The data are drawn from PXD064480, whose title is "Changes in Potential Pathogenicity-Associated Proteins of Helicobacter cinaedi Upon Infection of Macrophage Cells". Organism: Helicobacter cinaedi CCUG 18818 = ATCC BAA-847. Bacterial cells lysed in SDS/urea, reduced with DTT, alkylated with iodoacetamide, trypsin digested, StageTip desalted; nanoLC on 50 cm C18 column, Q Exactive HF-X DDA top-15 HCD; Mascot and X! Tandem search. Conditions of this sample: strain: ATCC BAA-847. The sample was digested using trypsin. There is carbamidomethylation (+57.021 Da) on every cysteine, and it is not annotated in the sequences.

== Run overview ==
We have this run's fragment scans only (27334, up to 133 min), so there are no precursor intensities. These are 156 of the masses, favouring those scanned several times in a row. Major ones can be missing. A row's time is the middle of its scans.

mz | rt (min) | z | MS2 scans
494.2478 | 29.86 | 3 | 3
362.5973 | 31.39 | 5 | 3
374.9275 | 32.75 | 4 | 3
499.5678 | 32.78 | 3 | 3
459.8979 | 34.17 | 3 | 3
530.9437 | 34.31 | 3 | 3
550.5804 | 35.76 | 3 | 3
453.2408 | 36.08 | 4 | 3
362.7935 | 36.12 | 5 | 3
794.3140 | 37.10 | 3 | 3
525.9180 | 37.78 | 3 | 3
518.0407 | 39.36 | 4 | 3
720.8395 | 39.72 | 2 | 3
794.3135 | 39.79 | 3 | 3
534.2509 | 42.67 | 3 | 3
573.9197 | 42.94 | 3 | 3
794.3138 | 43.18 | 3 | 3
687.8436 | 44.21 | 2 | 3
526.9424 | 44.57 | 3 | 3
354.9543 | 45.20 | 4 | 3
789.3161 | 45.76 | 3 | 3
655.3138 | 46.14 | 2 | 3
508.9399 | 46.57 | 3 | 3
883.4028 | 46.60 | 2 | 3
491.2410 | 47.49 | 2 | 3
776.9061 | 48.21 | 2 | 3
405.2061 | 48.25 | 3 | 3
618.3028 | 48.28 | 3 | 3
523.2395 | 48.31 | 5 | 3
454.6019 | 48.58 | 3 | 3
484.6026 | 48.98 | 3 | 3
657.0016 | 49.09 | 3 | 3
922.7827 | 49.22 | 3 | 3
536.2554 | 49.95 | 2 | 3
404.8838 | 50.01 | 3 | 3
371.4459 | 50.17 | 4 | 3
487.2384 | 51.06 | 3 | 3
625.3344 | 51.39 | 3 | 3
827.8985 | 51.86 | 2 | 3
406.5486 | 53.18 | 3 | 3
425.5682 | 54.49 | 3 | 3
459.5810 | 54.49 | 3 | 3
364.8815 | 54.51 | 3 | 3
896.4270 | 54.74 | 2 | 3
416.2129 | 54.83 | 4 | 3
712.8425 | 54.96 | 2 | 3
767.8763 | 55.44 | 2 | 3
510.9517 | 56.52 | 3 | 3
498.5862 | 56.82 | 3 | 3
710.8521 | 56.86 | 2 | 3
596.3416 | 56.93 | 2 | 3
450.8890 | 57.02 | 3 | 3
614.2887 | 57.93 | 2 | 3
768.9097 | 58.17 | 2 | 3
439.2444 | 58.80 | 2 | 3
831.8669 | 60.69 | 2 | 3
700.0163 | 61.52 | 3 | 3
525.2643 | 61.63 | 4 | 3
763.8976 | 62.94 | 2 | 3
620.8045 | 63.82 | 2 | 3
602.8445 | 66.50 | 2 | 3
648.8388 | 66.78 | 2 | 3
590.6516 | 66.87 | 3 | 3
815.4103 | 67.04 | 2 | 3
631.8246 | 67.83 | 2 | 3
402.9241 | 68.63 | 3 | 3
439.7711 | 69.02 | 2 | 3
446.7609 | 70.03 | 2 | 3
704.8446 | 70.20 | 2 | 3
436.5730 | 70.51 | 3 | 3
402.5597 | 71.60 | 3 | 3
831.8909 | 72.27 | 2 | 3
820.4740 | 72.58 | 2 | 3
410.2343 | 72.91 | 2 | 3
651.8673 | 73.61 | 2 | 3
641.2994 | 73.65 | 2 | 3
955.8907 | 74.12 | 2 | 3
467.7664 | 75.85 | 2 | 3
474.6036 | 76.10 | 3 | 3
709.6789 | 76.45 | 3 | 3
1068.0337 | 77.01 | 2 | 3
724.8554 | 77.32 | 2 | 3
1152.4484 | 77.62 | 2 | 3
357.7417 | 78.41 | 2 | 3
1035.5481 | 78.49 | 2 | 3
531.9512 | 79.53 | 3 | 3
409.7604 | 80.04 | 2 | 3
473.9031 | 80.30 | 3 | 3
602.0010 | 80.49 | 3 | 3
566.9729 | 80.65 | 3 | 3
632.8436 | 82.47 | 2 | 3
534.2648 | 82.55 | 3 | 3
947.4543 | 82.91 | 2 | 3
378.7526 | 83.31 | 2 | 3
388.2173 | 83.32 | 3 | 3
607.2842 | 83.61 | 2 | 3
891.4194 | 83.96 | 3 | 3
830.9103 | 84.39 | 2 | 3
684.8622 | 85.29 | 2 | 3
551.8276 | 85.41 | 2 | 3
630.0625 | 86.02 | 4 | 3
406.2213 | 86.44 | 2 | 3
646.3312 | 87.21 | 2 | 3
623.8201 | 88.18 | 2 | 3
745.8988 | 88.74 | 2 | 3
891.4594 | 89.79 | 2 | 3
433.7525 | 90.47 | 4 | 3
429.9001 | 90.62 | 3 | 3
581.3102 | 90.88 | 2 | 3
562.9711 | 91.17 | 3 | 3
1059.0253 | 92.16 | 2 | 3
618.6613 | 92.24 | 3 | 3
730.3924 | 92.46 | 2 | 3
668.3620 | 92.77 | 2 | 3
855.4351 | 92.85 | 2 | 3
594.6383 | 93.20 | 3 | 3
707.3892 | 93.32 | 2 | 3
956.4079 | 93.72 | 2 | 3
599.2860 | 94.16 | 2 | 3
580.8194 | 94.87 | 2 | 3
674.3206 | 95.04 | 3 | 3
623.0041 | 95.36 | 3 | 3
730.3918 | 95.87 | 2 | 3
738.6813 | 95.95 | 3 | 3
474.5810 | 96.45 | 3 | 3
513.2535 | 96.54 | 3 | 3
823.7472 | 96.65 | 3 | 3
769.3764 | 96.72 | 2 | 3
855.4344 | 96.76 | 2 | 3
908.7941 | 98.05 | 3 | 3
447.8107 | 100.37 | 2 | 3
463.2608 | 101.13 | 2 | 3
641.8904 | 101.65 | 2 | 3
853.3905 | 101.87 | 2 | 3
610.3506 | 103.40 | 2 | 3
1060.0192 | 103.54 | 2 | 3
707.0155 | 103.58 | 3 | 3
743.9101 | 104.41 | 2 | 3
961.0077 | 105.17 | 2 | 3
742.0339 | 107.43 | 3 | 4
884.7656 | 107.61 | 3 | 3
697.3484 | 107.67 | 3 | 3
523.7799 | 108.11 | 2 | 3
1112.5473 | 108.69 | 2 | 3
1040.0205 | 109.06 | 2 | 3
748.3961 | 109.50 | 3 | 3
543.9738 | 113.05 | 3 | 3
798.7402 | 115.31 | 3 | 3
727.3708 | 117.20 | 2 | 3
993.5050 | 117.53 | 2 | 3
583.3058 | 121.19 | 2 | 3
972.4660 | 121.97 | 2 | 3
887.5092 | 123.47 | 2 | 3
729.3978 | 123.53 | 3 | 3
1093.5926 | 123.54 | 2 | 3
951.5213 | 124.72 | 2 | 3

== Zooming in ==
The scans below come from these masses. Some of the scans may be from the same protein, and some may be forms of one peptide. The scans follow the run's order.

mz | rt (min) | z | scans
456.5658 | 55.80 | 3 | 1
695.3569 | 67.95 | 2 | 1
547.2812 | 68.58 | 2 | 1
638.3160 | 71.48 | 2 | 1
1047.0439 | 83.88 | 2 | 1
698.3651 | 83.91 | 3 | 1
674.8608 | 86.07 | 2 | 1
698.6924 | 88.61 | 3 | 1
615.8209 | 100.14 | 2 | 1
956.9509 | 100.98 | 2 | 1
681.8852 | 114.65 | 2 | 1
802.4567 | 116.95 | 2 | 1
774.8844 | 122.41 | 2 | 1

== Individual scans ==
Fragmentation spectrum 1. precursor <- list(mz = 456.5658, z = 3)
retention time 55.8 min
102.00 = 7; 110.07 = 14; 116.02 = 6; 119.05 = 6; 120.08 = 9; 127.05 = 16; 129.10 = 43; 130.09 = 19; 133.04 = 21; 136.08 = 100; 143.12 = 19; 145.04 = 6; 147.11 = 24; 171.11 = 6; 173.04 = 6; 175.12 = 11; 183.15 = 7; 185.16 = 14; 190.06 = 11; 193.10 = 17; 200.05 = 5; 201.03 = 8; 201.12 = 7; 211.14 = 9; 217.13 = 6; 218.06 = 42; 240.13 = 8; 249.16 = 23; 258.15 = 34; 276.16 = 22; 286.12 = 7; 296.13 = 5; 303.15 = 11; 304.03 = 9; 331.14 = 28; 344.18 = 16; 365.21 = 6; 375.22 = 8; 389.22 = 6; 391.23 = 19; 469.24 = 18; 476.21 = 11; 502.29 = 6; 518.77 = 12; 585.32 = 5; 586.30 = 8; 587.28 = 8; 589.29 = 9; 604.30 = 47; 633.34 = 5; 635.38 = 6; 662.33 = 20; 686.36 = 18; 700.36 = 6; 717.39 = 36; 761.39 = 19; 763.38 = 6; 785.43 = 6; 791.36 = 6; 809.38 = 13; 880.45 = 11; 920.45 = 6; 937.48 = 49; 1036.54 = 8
Sequence: CGIVGYIGRDEK with an M+1 precursor
Assignment confidence: strong, 90%
Protein: Glutamine--fructose-6-phosphate aminotransferase [isomerizing] (glmS, A0AAI8MKF6)
Assignments:
129.10 → y(1)-H2O
130.09 → y(1)-NH3
133.04 → a(1)
136.08 → imm Y
143.12 → int. GI-CO
147.11 → y(1)
171.11 → int. GI
190.06 → a(2)
200.05 → b(2)-H2O
218.06 → b(2)
258.15 → y(2)-H2O
276.16 → y(2)
303.15 → a(3)
331.14 → b(3)
469.24 → y(8) 2+
518.77 → y(9) 2+
586.30 → y(5)-H2O
587.28 → y(5)-NH3
604.30 → y(5)
700.36 → y(6)-NH3
717.39 → y(6)
763.38 → b(7)
880.45 → y(7)
920.45 → y(8)-NH3
937.48 → y(8)
1036.54 → y(9)

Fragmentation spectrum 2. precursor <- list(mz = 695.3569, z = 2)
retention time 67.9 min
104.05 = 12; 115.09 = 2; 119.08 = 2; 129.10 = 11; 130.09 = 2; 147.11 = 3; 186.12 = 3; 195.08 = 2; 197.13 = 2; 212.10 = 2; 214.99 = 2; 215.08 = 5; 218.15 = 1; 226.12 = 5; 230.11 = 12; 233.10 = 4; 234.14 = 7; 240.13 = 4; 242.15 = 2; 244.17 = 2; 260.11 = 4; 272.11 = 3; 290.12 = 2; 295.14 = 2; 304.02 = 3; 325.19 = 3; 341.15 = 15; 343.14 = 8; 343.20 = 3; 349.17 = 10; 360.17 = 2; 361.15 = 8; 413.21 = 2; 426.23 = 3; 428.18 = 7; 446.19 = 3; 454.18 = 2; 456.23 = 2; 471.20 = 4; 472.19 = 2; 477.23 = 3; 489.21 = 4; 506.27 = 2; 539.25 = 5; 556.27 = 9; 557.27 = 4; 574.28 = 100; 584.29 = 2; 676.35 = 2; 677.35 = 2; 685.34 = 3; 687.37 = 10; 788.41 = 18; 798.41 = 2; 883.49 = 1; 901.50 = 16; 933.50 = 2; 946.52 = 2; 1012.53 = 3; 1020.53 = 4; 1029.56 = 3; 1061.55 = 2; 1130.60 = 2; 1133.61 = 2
Sequence: AGMTQITIPQDSK
Assignment confidence: very strong, 99%
Protein: Phosphatidylserine decarboxylase (HCBAA847_0360, A0AAI8MHK3)
Assignments:
104.05 → imm M
129.10 → y(1)-H2O
130.09 → y(1)-NH3
147.11 → y(1)
212.10 → int. TQ-H2O
215.08 → int. MT-H2O
226.12 → int. PQ
230.11 → int. TQ
233.10 → int. MT
234.14 → y(2)
242.15 → int. QI
260.11 → b(3)
272.11 → int. GMT-H2O
290.12 → int. GMT
325.19 → int. TQI-H2O
341.15 → int. PQD
343.14 → b(4)-H2O
343.20 → int. TQI
349.17 → y(3)
361.15 → b(4)
428.18 → int. PQDS
471.20 → b(5)-H2O
472.19 → b(5)-NH3
477.23 → y(4)
489.21 → b(5)
506.27 → y(9)-H2O 2+
556.27 → y(5)-H2O
574.28 → y(5)
584.29 → b(6)-H2O
685.34 → b(7)-H2O
687.37 → y(6)
788.41 → y(7)
883.49 → y(8)-H2O
901.50 → y(8)
1012.53 → y(9)-NH3
1029.56 → y(9)
1130.60 → y(10)

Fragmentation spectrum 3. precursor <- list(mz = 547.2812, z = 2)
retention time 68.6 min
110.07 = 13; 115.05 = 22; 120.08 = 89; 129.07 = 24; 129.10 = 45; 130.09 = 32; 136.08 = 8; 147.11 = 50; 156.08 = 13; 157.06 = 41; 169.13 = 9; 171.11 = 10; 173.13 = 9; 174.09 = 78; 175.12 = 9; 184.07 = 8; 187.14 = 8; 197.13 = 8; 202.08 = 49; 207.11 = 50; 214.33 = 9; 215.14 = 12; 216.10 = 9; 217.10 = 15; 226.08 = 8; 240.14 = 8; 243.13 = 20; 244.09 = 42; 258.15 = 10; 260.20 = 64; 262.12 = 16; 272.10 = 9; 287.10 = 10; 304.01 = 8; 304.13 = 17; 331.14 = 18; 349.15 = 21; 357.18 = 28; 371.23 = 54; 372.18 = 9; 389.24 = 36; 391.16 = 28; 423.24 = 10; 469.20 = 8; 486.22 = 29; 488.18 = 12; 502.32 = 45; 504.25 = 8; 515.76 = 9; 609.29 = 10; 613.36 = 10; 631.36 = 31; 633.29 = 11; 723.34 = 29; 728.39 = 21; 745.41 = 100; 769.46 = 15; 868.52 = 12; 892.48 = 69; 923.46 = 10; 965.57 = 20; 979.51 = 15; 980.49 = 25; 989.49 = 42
Sequence: NSFNEIELK
Assignment confidence: very strong, 99%
Protein: Phosphatidylserine decarboxylase (HCBAA847_0360, A0AAI8MHK3)
Assignments:
120.08 → imm F
129.10 → y(1)-H2O
130.09 → y(1)-NH3
147.11 → y(1)
174.09 → a(2)
184.07 → b(2)-H2O
202.08 → b(2)
215.14 → int. EI-CO
216.10 → int. NE-CO
226.08 → int. NE-H2O
243.13 → int. EI
244.09 → int. NE
260.20 → y(2)
262.12 → int. FN
331.14 → b(3)-H2O
349.15 → b(3)
357.18 → int. NEI
371.23 → y(3)-H2O
372.18 → int. EIE
389.24 → y(3)
391.16 → int. FNE
486.22 → int. NEIE
502.32 → y(4)
504.25 → int. FNEI
613.36 → y(5)-H2O
631.36 → y(5)
728.39 → y(6)-NH3
745.41 → y(6)
892.48 → y(7)
979.51 → y(8)

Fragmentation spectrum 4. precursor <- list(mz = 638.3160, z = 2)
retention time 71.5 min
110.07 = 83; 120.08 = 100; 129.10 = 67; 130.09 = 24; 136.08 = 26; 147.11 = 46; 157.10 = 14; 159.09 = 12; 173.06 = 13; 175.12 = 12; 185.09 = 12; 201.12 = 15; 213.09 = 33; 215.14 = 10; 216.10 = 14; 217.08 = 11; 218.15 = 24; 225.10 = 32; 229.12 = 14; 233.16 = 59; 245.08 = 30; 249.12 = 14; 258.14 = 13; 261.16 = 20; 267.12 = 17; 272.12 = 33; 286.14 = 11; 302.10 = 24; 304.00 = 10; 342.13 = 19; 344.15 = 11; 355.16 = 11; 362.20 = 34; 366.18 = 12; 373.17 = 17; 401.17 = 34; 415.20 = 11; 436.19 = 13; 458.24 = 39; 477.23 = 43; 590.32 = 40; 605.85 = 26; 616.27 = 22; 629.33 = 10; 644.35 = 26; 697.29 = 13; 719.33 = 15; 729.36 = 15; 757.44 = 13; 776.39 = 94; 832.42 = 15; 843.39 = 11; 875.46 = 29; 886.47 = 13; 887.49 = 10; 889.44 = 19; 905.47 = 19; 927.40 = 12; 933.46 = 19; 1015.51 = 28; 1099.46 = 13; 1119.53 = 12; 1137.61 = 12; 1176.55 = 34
Sequence: VGDEVWLDSQK
Assignment confidence: very strong, 99%
Protein: ABC transporter, ATP-binding protein (modC, A0AAI8MLJ2)
Assignments:
129.10 → a(2)
130.09 → y(1)-NH3
147.11 → y(1)
157.10 → b(2)
159.09 → imm W
258.14 → y(2)-NH3
272.12 → b(3)
302.10 → int. GDE
344.15 → int. DEV
362.20 → y(3)
373.17 → a(4)
401.17 → b(4)
415.20 → int. EVW
477.23 → y(4)
590.32 → y(5)
776.39 → y(6)
875.46 → y(7)
1119.53 → y(9)
1176.55 → y(10)

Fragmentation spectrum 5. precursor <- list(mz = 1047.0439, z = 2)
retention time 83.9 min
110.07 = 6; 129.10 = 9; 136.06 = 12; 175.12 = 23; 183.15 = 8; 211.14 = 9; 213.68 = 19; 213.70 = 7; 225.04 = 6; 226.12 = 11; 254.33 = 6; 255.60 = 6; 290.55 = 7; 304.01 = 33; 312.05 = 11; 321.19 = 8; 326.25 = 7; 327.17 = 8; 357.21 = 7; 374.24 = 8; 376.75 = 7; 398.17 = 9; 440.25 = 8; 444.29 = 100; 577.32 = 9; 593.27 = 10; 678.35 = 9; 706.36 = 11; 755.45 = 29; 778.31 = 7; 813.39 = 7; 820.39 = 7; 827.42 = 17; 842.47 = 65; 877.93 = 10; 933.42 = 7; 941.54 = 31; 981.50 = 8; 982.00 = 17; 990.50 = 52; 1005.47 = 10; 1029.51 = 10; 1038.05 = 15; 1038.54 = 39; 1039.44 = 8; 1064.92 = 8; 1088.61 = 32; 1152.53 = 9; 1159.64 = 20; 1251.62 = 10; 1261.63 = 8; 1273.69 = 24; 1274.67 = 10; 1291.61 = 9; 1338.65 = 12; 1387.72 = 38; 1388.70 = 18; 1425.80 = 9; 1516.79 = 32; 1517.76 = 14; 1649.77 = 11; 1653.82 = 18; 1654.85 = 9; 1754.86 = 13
Sequence: IPQTHENNAFVSPVDGIVR
Assignment confidence: very strong, 99%
Protein: Phosphatidylserine decarboxylase (HCBAA847_0360, A0AAI8MHK3)
Assignments:
110.07 → imm H
175.12 → y(1)
183.15 → a(2)
211.14 → b(2)
226.12 → int. PQ
321.19 → b(3)-H2O
327.17 → int. PQT
440.25 → b(4)
444.29 → y(4)
577.32 → b(5)
593.27 → int. PQTHE
678.35 → a(6)
706.36 → b(6)
755.45 → y(7)
820.39 → b(7)
827.42 → y(15) 2+
842.47 → y(8)
877.93 → y(16) 2+
941.54 → y(9)
981.50 → y(18)-H2O 2+
982.00 → y(18)-NH3 2+
990.50 → y(18) 2+
1005.47 → b(9)
1038.05 → parent-H2O 2+
1038.54 → parent-NH3 2+
1088.61 → y(10)
1152.53 → b(10)
1159.64 → y(11)
1251.62 → b(11)
1273.69 → y(12)
1338.65 → b(12)
1387.72 → y(13)
1516.79 → y(14)
1517.76 → b(14)-NH3
1649.77 → b(15)
1653.82 → y(15)
1754.86 → y(16)

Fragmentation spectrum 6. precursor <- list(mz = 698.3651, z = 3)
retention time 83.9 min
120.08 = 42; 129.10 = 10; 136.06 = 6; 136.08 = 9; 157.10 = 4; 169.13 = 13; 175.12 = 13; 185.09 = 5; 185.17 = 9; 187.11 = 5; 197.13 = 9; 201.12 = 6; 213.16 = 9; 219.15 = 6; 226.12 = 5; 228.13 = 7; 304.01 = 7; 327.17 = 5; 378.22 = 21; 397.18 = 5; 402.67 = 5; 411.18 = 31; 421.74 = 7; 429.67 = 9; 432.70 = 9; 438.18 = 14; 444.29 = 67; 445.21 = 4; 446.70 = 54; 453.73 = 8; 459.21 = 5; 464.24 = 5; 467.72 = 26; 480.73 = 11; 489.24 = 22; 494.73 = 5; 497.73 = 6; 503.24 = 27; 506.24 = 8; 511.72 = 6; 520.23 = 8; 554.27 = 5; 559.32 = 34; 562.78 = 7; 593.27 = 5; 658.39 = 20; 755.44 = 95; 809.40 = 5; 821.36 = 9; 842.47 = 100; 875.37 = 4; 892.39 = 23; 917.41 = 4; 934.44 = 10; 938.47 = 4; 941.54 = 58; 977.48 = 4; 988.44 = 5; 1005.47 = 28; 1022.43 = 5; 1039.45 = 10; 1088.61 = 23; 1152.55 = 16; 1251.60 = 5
The same neutral mass as scan 5, in a different charge state and at about the same time. The peaks in common include scan 5's b(10), b(11), y(1), y(4), y(7), y(8), y(9) and y(10).
Sequence: IPQTHENNAFVSPVDGIVR
Assignment confidence: very strong, 99%
Protein: Phosphatidylserine decarboxylase (HCBAA847_0360, A0AAI8MHK3)
Assignments:
120.08 → imm F
157.10 → int. SP-CO
169.13 → int. PV-CO
175.12 → y(1)
185.09 → int. SP
185.17 → int. IV-CO
187.11 → int. VS
197.13 → int. PV
213.16 → int. IV
226.12 → int. PQ
378.22 → y(7) 2+
421.74 → y(8) 2+
444.29 → y(4)
459.21 → b(8)-NH3 2+
467.72 → b(8) 2+
494.73 → b(9)-NH3 2+
503.24 → b(9) 2+
559.32 → y(5)
593.27 → int. PQTHE
658.39 → y(6)
755.44 → y(7)
842.47 → y(8)
917.41 → b(8)-NH3
934.44 → b(8)
941.54 → y(9)
977.48 → a(9)
988.44 → b(9)-NH3
1005.47 → b(9)
1088.61 → y(10)
1152.55 → b(10)
1251.60 → b(11)

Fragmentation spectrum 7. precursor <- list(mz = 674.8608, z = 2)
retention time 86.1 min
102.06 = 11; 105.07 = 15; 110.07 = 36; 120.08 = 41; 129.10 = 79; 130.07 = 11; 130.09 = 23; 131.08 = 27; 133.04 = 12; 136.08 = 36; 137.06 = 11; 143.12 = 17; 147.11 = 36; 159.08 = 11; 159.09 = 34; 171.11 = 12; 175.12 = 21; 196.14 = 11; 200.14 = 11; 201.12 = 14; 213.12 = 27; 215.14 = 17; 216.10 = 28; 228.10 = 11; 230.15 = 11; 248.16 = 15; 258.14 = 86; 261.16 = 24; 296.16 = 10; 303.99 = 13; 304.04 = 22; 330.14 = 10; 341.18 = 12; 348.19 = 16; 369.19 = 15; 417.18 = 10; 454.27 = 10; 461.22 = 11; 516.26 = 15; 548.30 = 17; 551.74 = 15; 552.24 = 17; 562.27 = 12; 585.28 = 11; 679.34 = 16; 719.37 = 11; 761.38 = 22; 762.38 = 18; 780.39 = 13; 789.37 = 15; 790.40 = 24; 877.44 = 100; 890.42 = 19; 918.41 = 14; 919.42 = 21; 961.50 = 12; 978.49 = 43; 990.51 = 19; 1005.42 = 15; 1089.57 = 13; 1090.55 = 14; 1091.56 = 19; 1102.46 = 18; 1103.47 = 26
Sequence: SGLLTPTMSLSNK
Assignment confidence: very strong, 99%
Protein: Organic solvent tolerance protein (HCCG_01843, A0ABN0BCF0)
Assignments:
129.10 → y(1)-H2O
130.09 → y(1)-NH3
147.11 → y(1)
230.15 → a(3)
258.14 → b(3)
261.16 → y(2)
348.19 → y(3)
417.18 → int. PTMS
454.27 → b(5)-H2O
548.30 → y(5)
679.34 → y(6)
762.38 → y(7)-H2O
780.39 → y(7)
877.44 → y(8)
978.49 → y(9)

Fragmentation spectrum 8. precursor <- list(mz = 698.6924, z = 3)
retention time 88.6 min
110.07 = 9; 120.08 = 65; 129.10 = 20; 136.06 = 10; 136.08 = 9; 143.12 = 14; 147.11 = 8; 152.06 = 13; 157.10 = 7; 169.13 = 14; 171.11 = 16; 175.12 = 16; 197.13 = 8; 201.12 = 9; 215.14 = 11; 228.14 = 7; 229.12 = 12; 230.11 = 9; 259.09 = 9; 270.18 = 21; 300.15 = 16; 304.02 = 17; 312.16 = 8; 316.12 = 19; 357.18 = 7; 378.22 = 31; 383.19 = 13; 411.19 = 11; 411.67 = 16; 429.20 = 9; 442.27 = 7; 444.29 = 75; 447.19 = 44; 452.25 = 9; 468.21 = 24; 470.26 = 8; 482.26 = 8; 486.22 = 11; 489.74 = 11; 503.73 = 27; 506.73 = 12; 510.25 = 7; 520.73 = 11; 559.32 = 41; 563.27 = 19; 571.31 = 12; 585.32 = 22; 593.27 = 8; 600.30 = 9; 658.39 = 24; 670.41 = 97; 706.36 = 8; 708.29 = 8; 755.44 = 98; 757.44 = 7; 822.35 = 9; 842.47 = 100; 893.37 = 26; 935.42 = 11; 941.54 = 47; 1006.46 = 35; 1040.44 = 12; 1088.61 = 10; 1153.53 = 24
Against scan 6, the neutral mass is about 0.98 Da heavier. The peaks in common include that scan's y(4), y(5), y(6), y(7), y(7) 2+, y(8), y(9) and y(10). Moved by the same mass, divided by the ion's charge: scan 6's b(8) to 935.42, b(8) 2+ to 468.21, b(9) to 1006.46, b(9) 2+ to 503.73, b(10) to 1153.53.
Sequence: IPQTHEN[Deamidated]NAFVSPVDGIVR
Assignment confidence: weak, 55%
Alternatives: IPQTHENN[Deamidated]AFVSPVDGIVR, weak, 45%
Protein: Phosphatidylserine decarboxylase (HCBAA847_0360, A0AAI8MHK3)
Assignments (best match):
110.07 → imm H
120.08 → imm F
143.12 → int. GI-CO
169.13 → int. PV-CO
171.11 → int. GI
175.12 → y(1)
197.13 → int. PV
230.11 → int. QT
270.18 → int. GIV
312.16 → int. PVD
378.22 → y(7) 2+
444.29 → y(4)
468.21 → b(8) 2+
482.26 → int. PVDGI
503.73 → b(9) 2+
559.32 → y(5)
593.27 → int. PQTHE
658.39 → y(6)
706.36 → b(6)
708.29 → int. PQTHEN[Deamidated]
755.44 → y(7)
842.47 → y(8)
935.42 → b(8)
941.54 → y(9)
1006.46 → b(9)
1088.61 → y(10)
1153.53 → b(10)

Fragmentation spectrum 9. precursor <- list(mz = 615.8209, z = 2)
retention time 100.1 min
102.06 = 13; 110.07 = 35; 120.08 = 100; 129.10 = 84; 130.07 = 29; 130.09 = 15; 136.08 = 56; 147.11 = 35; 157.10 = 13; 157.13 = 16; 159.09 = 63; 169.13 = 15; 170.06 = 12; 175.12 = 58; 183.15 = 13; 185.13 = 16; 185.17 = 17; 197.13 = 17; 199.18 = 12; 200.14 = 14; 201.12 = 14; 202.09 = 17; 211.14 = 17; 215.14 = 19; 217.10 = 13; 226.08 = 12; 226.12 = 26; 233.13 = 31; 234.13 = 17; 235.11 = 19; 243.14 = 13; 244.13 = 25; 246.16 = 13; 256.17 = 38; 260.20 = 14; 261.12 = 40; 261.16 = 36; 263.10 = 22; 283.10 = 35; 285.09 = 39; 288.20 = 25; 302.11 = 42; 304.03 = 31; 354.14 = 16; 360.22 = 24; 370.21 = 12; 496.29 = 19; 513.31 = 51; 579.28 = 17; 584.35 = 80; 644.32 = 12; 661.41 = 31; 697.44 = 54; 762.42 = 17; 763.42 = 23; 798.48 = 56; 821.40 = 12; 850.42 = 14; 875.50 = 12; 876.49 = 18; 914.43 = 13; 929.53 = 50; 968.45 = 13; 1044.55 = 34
Sequence: WDMTIAPQIR
Assignment confidence: very strong, 99%
Protein: Organic solvent tolerance protein (HCCG_01843, A0ABN0BCF0)
Assignments:
159.09 → imm W
175.12 → y(1)
288.20 → y(2)
302.11 → b(2)
496.29 → y(4)-NH3
513.31 → y(4)
584.35 → y(5)
697.44 → y(6)
798.48 → y(7)
929.53 → y(8)
1044.55 → y(9)

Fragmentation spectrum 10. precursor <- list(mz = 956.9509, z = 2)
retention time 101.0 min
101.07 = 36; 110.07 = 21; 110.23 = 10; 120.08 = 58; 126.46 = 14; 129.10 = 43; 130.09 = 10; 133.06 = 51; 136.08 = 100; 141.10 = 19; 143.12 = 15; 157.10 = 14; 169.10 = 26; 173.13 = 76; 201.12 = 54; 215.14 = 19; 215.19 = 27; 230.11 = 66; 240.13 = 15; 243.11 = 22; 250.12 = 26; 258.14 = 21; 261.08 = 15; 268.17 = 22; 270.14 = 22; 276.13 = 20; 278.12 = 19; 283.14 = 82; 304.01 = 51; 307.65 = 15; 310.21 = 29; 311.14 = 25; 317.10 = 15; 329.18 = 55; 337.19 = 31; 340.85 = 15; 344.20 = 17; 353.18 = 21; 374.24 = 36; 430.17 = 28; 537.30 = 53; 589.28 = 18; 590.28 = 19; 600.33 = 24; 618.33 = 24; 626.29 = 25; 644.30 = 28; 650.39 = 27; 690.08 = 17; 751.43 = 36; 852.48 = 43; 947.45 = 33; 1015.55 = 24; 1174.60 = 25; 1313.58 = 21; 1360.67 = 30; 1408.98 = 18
Sequence: YFQNTDEYTTLYNLK
Assignment confidence: very strong, 99%
Protein: Organic solvent tolerance protein (HCCG_01843, A0ABN0BCF0)
Assignments:
101.07 → imm Q
120.08 → imm F
129.10 → y(1)-H2O
130.09 → y(1)-NH3
136.08 → imm Y
283.14 → a(2)
311.14 → b(2)
374.24 → y(3)
537.30 → y(4)
650.39 → y(5)
751.43 → y(6)
852.48 → y(7)
1015.55 → y(8)
1360.67 → y(11)

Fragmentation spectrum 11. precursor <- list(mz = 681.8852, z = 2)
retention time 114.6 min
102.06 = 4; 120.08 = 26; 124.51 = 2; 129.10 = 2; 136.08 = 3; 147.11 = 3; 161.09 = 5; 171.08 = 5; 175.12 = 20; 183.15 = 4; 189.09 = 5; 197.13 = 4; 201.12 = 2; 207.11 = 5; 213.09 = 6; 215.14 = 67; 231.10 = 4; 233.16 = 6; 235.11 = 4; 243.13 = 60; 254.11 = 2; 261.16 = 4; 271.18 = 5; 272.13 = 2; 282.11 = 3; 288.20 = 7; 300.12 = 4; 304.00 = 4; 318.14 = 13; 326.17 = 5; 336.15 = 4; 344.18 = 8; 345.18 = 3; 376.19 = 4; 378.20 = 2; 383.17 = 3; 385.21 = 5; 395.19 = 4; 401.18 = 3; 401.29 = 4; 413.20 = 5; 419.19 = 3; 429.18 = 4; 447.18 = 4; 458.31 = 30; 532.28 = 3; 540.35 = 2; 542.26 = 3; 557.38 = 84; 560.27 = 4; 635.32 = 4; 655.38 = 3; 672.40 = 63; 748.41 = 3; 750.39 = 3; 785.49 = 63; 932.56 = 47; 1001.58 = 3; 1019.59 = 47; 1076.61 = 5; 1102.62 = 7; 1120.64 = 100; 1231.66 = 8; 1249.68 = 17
Sequence: IETSFLDVGIIR
Assignment confidence: very strong, 99%
Protein: Phosphatidylserine decarboxylase (HCBAA847_0360, A0AAI8MHK3)
Assignments:
102.06 → imm E
120.08 → imm F
161.09 → int. TS-CO
171.08 → int. TS-H2O
175.12 → y(1)
189.09 → int. TS
207.11 → int. SF-CO
213.09 → int. ET-H2O
215.14 → a(2)
231.10 → int. ET
233.16 → int. FL-CO
235.11 → int. SF
243.13 → b(2)
261.16 → int. FL
271.18 → y(2)-NH3
272.13 → int. DVG
288.20 → y(2)
318.14 → int. TSF-H2O
326.17 → b(3)-H2O
336.15 → int. TSF
344.18 → b(3)
376.19 → int. FLD
385.21 → int. LDVG
401.29 → y(3)
413.20 → b(4)-H2O
458.31 → y(4)
540.35 → y(5)-NH3
557.38 → y(5)
560.27 → b(5)-H2O
655.38 → y(6)-NH3
672.40 → y(6)
785.49 → y(7)
932.56 → y(8)
1001.58 → y(9)-H2O
1019.59 → y(9)
1102.62 → y(10)-H2O
1120.64 → y(10)
1231.66 → y(11)-H2O
1249.68 → y(11)

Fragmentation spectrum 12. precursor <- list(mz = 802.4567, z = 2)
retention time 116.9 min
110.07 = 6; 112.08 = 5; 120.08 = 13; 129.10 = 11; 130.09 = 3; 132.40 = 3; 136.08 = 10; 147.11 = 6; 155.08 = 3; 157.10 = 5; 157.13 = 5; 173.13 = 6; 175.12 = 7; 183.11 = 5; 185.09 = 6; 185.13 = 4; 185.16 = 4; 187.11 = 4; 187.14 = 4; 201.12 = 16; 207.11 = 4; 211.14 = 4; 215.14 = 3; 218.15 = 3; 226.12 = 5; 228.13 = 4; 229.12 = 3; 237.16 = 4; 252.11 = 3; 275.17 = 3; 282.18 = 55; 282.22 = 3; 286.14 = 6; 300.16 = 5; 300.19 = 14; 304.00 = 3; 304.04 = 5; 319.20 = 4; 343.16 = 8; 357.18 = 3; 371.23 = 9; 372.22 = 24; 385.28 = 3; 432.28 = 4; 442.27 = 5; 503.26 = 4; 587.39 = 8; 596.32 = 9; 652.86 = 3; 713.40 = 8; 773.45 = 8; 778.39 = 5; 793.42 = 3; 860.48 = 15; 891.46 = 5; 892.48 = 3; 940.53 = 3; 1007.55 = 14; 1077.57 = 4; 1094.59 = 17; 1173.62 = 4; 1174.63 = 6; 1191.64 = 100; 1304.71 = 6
Sequence: LSVLPSFSGESLVLR
Assignment confidence: very strong, 99%
Protein: General secretion pathway protein E (gspE, A0AAI8MPU4)
Assignments:
120.08 → imm F
157.10 → int. PS-CO
173.13 → a(2)
175.12 → y(1)
183.11 → b(2)-H2O
185.09 → int. PS
187.11 → int. SV
201.12 → b(2)
211.14 → int. LP
282.18 → b(3)-H2O
300.19 → b(3)
587.39 → y(5)
596.32 → y(11) 2+
652.86 → y(12) 2+
773.45 → y(7)
860.48 → y(8)
1007.55 → y(9)
1077.57 → y(10)-NH3
1094.59 → y(10)
1173.62 → y(11)-H2O
1174.63 → y(11)-NH3
1191.64 → y(11)
1304.71 → y(12)

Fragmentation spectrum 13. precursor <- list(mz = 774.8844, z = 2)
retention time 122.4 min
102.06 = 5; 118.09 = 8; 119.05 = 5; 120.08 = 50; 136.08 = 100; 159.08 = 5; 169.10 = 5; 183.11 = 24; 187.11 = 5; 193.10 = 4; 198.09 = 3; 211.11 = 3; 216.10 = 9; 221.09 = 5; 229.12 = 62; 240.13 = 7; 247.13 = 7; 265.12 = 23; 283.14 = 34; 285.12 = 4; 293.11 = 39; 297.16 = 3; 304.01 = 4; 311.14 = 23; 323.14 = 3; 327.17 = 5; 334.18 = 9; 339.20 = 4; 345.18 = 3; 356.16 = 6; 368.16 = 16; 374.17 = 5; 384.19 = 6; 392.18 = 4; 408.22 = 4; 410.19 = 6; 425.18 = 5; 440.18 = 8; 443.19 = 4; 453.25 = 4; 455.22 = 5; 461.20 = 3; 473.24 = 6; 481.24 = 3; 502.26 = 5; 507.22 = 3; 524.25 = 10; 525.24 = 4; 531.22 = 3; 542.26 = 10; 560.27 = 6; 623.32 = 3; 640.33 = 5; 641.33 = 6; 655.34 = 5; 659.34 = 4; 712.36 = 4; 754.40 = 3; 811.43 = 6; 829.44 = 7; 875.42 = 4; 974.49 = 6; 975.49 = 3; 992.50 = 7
Sequence: VSASQSVLGYFYEV
Assignment confidence: very strong, 99%
Protein: Phosphatidylserine decarboxylase (HCBAA847_0360, A0AAI8MHK3)
Assignments:
102.06 → imm E
118.09 → y(1)
120.08 → imm F
136.08 → imm Y
159.08 → int. SA
169.10 → b(2)-H2O
187.11 → b(2)
193.10 → int. GY-CO
198.09 → int. SQ-H2O
216.10 → int. SQ
221.09 → int. GY
229.12 → y(2)-H2O
240.13 → b(3)-H2O
247.13 → y(2)
265.12 → int. YE-CO
283.14 → int. YF-CO
293.11 → int. YE
311.14 → int. YF
327.17 → b(4)-H2O
334.18 → int. LGY
345.18 → b(4)
368.16 → int. GYF
374.17 → int. SASQ
392.18 → y(3)-H2O
410.19 → y(3)
440.18 → int. FYE
455.22 → b(5)-H2O
473.24 → b(5)
481.24 → int. LGYF
531.22 → int. GYFY
542.26 → b(6)-H2O
560.27 → b(6)
641.33 → b(7)-H2O
659.34 → b(7)
754.40 → b(8)-H2O
811.43 → b(9)-H2O
829.44 → b(9)
974.49 → b(10)-H2O
975.49 → b(10)-NH3
992.50 → b(10)

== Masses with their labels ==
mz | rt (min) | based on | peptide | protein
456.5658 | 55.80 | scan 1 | CGIVGYIGRDEK with an M+1 precursor | glmS
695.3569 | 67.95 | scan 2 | AGMTQITIPQDSK | Phosphatidylserine decarboxylase (A0AAI8MHK3)
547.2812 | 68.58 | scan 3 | NSFNEIELK | Phosphatidylserine decarboxylase (A0AAI8MHK3)
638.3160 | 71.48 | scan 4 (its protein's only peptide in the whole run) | VGDEVWLDSQK | modC (rests on one peptide)
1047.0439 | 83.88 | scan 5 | IPQTHENNAFVSPVDGIVR | Phosphatidylserine decarboxylase (A0AAI8MHK3)
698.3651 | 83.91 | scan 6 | IPQTHENNAFVSPVDGIVR | Phosphatidylserine decarboxylase (A0AAI8MHK3)
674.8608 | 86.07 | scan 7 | SGLLTPTMSLSNK | Organic solvent tolerance protein (A0ABN0BCF0)
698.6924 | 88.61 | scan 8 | IPQTHEN[Deamidated]NAFVSPVDGIVR (site uncertain) | Phosphatidylserine decarboxylase (A0AAI8MHK3)
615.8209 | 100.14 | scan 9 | WDMTIAPQIR | Organic solvent tolerance protein (A0ABN0BCF0)
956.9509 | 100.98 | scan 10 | YFQNTDEYTTLYNLK | Organic solvent tolerance protein (A0ABN0BCF0)
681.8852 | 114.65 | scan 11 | IETSFLDVGIIR | Phosphatidylserine decarboxylase (A0AAI8MHK3)
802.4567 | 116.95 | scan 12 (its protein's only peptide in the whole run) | LSVLPSFSGESLVLR | gspE (rests on one peptide)
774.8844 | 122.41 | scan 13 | VSASQSVLGYFYEV | Phosphatidylserine decarboxylase (A0AAI8MHK3)

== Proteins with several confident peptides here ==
- Scans 2, 3, 5, 6, 8, 11 and 13: 5 peptides of Phosphatidylserine decarboxylase (HCBAA847_0360, A0AAI8MHK3). These scans cover residues 54-72, 85-96, 170-191 and 198-211 of its 211 residues.
- Scans 7, 9 and 10: 3 peptides of Organic solvent tolerance protein (HCCG_01843, A0ABN0BCF0). These scans cover residues 190-202, 219-228 and 255-269 of its 730 residues.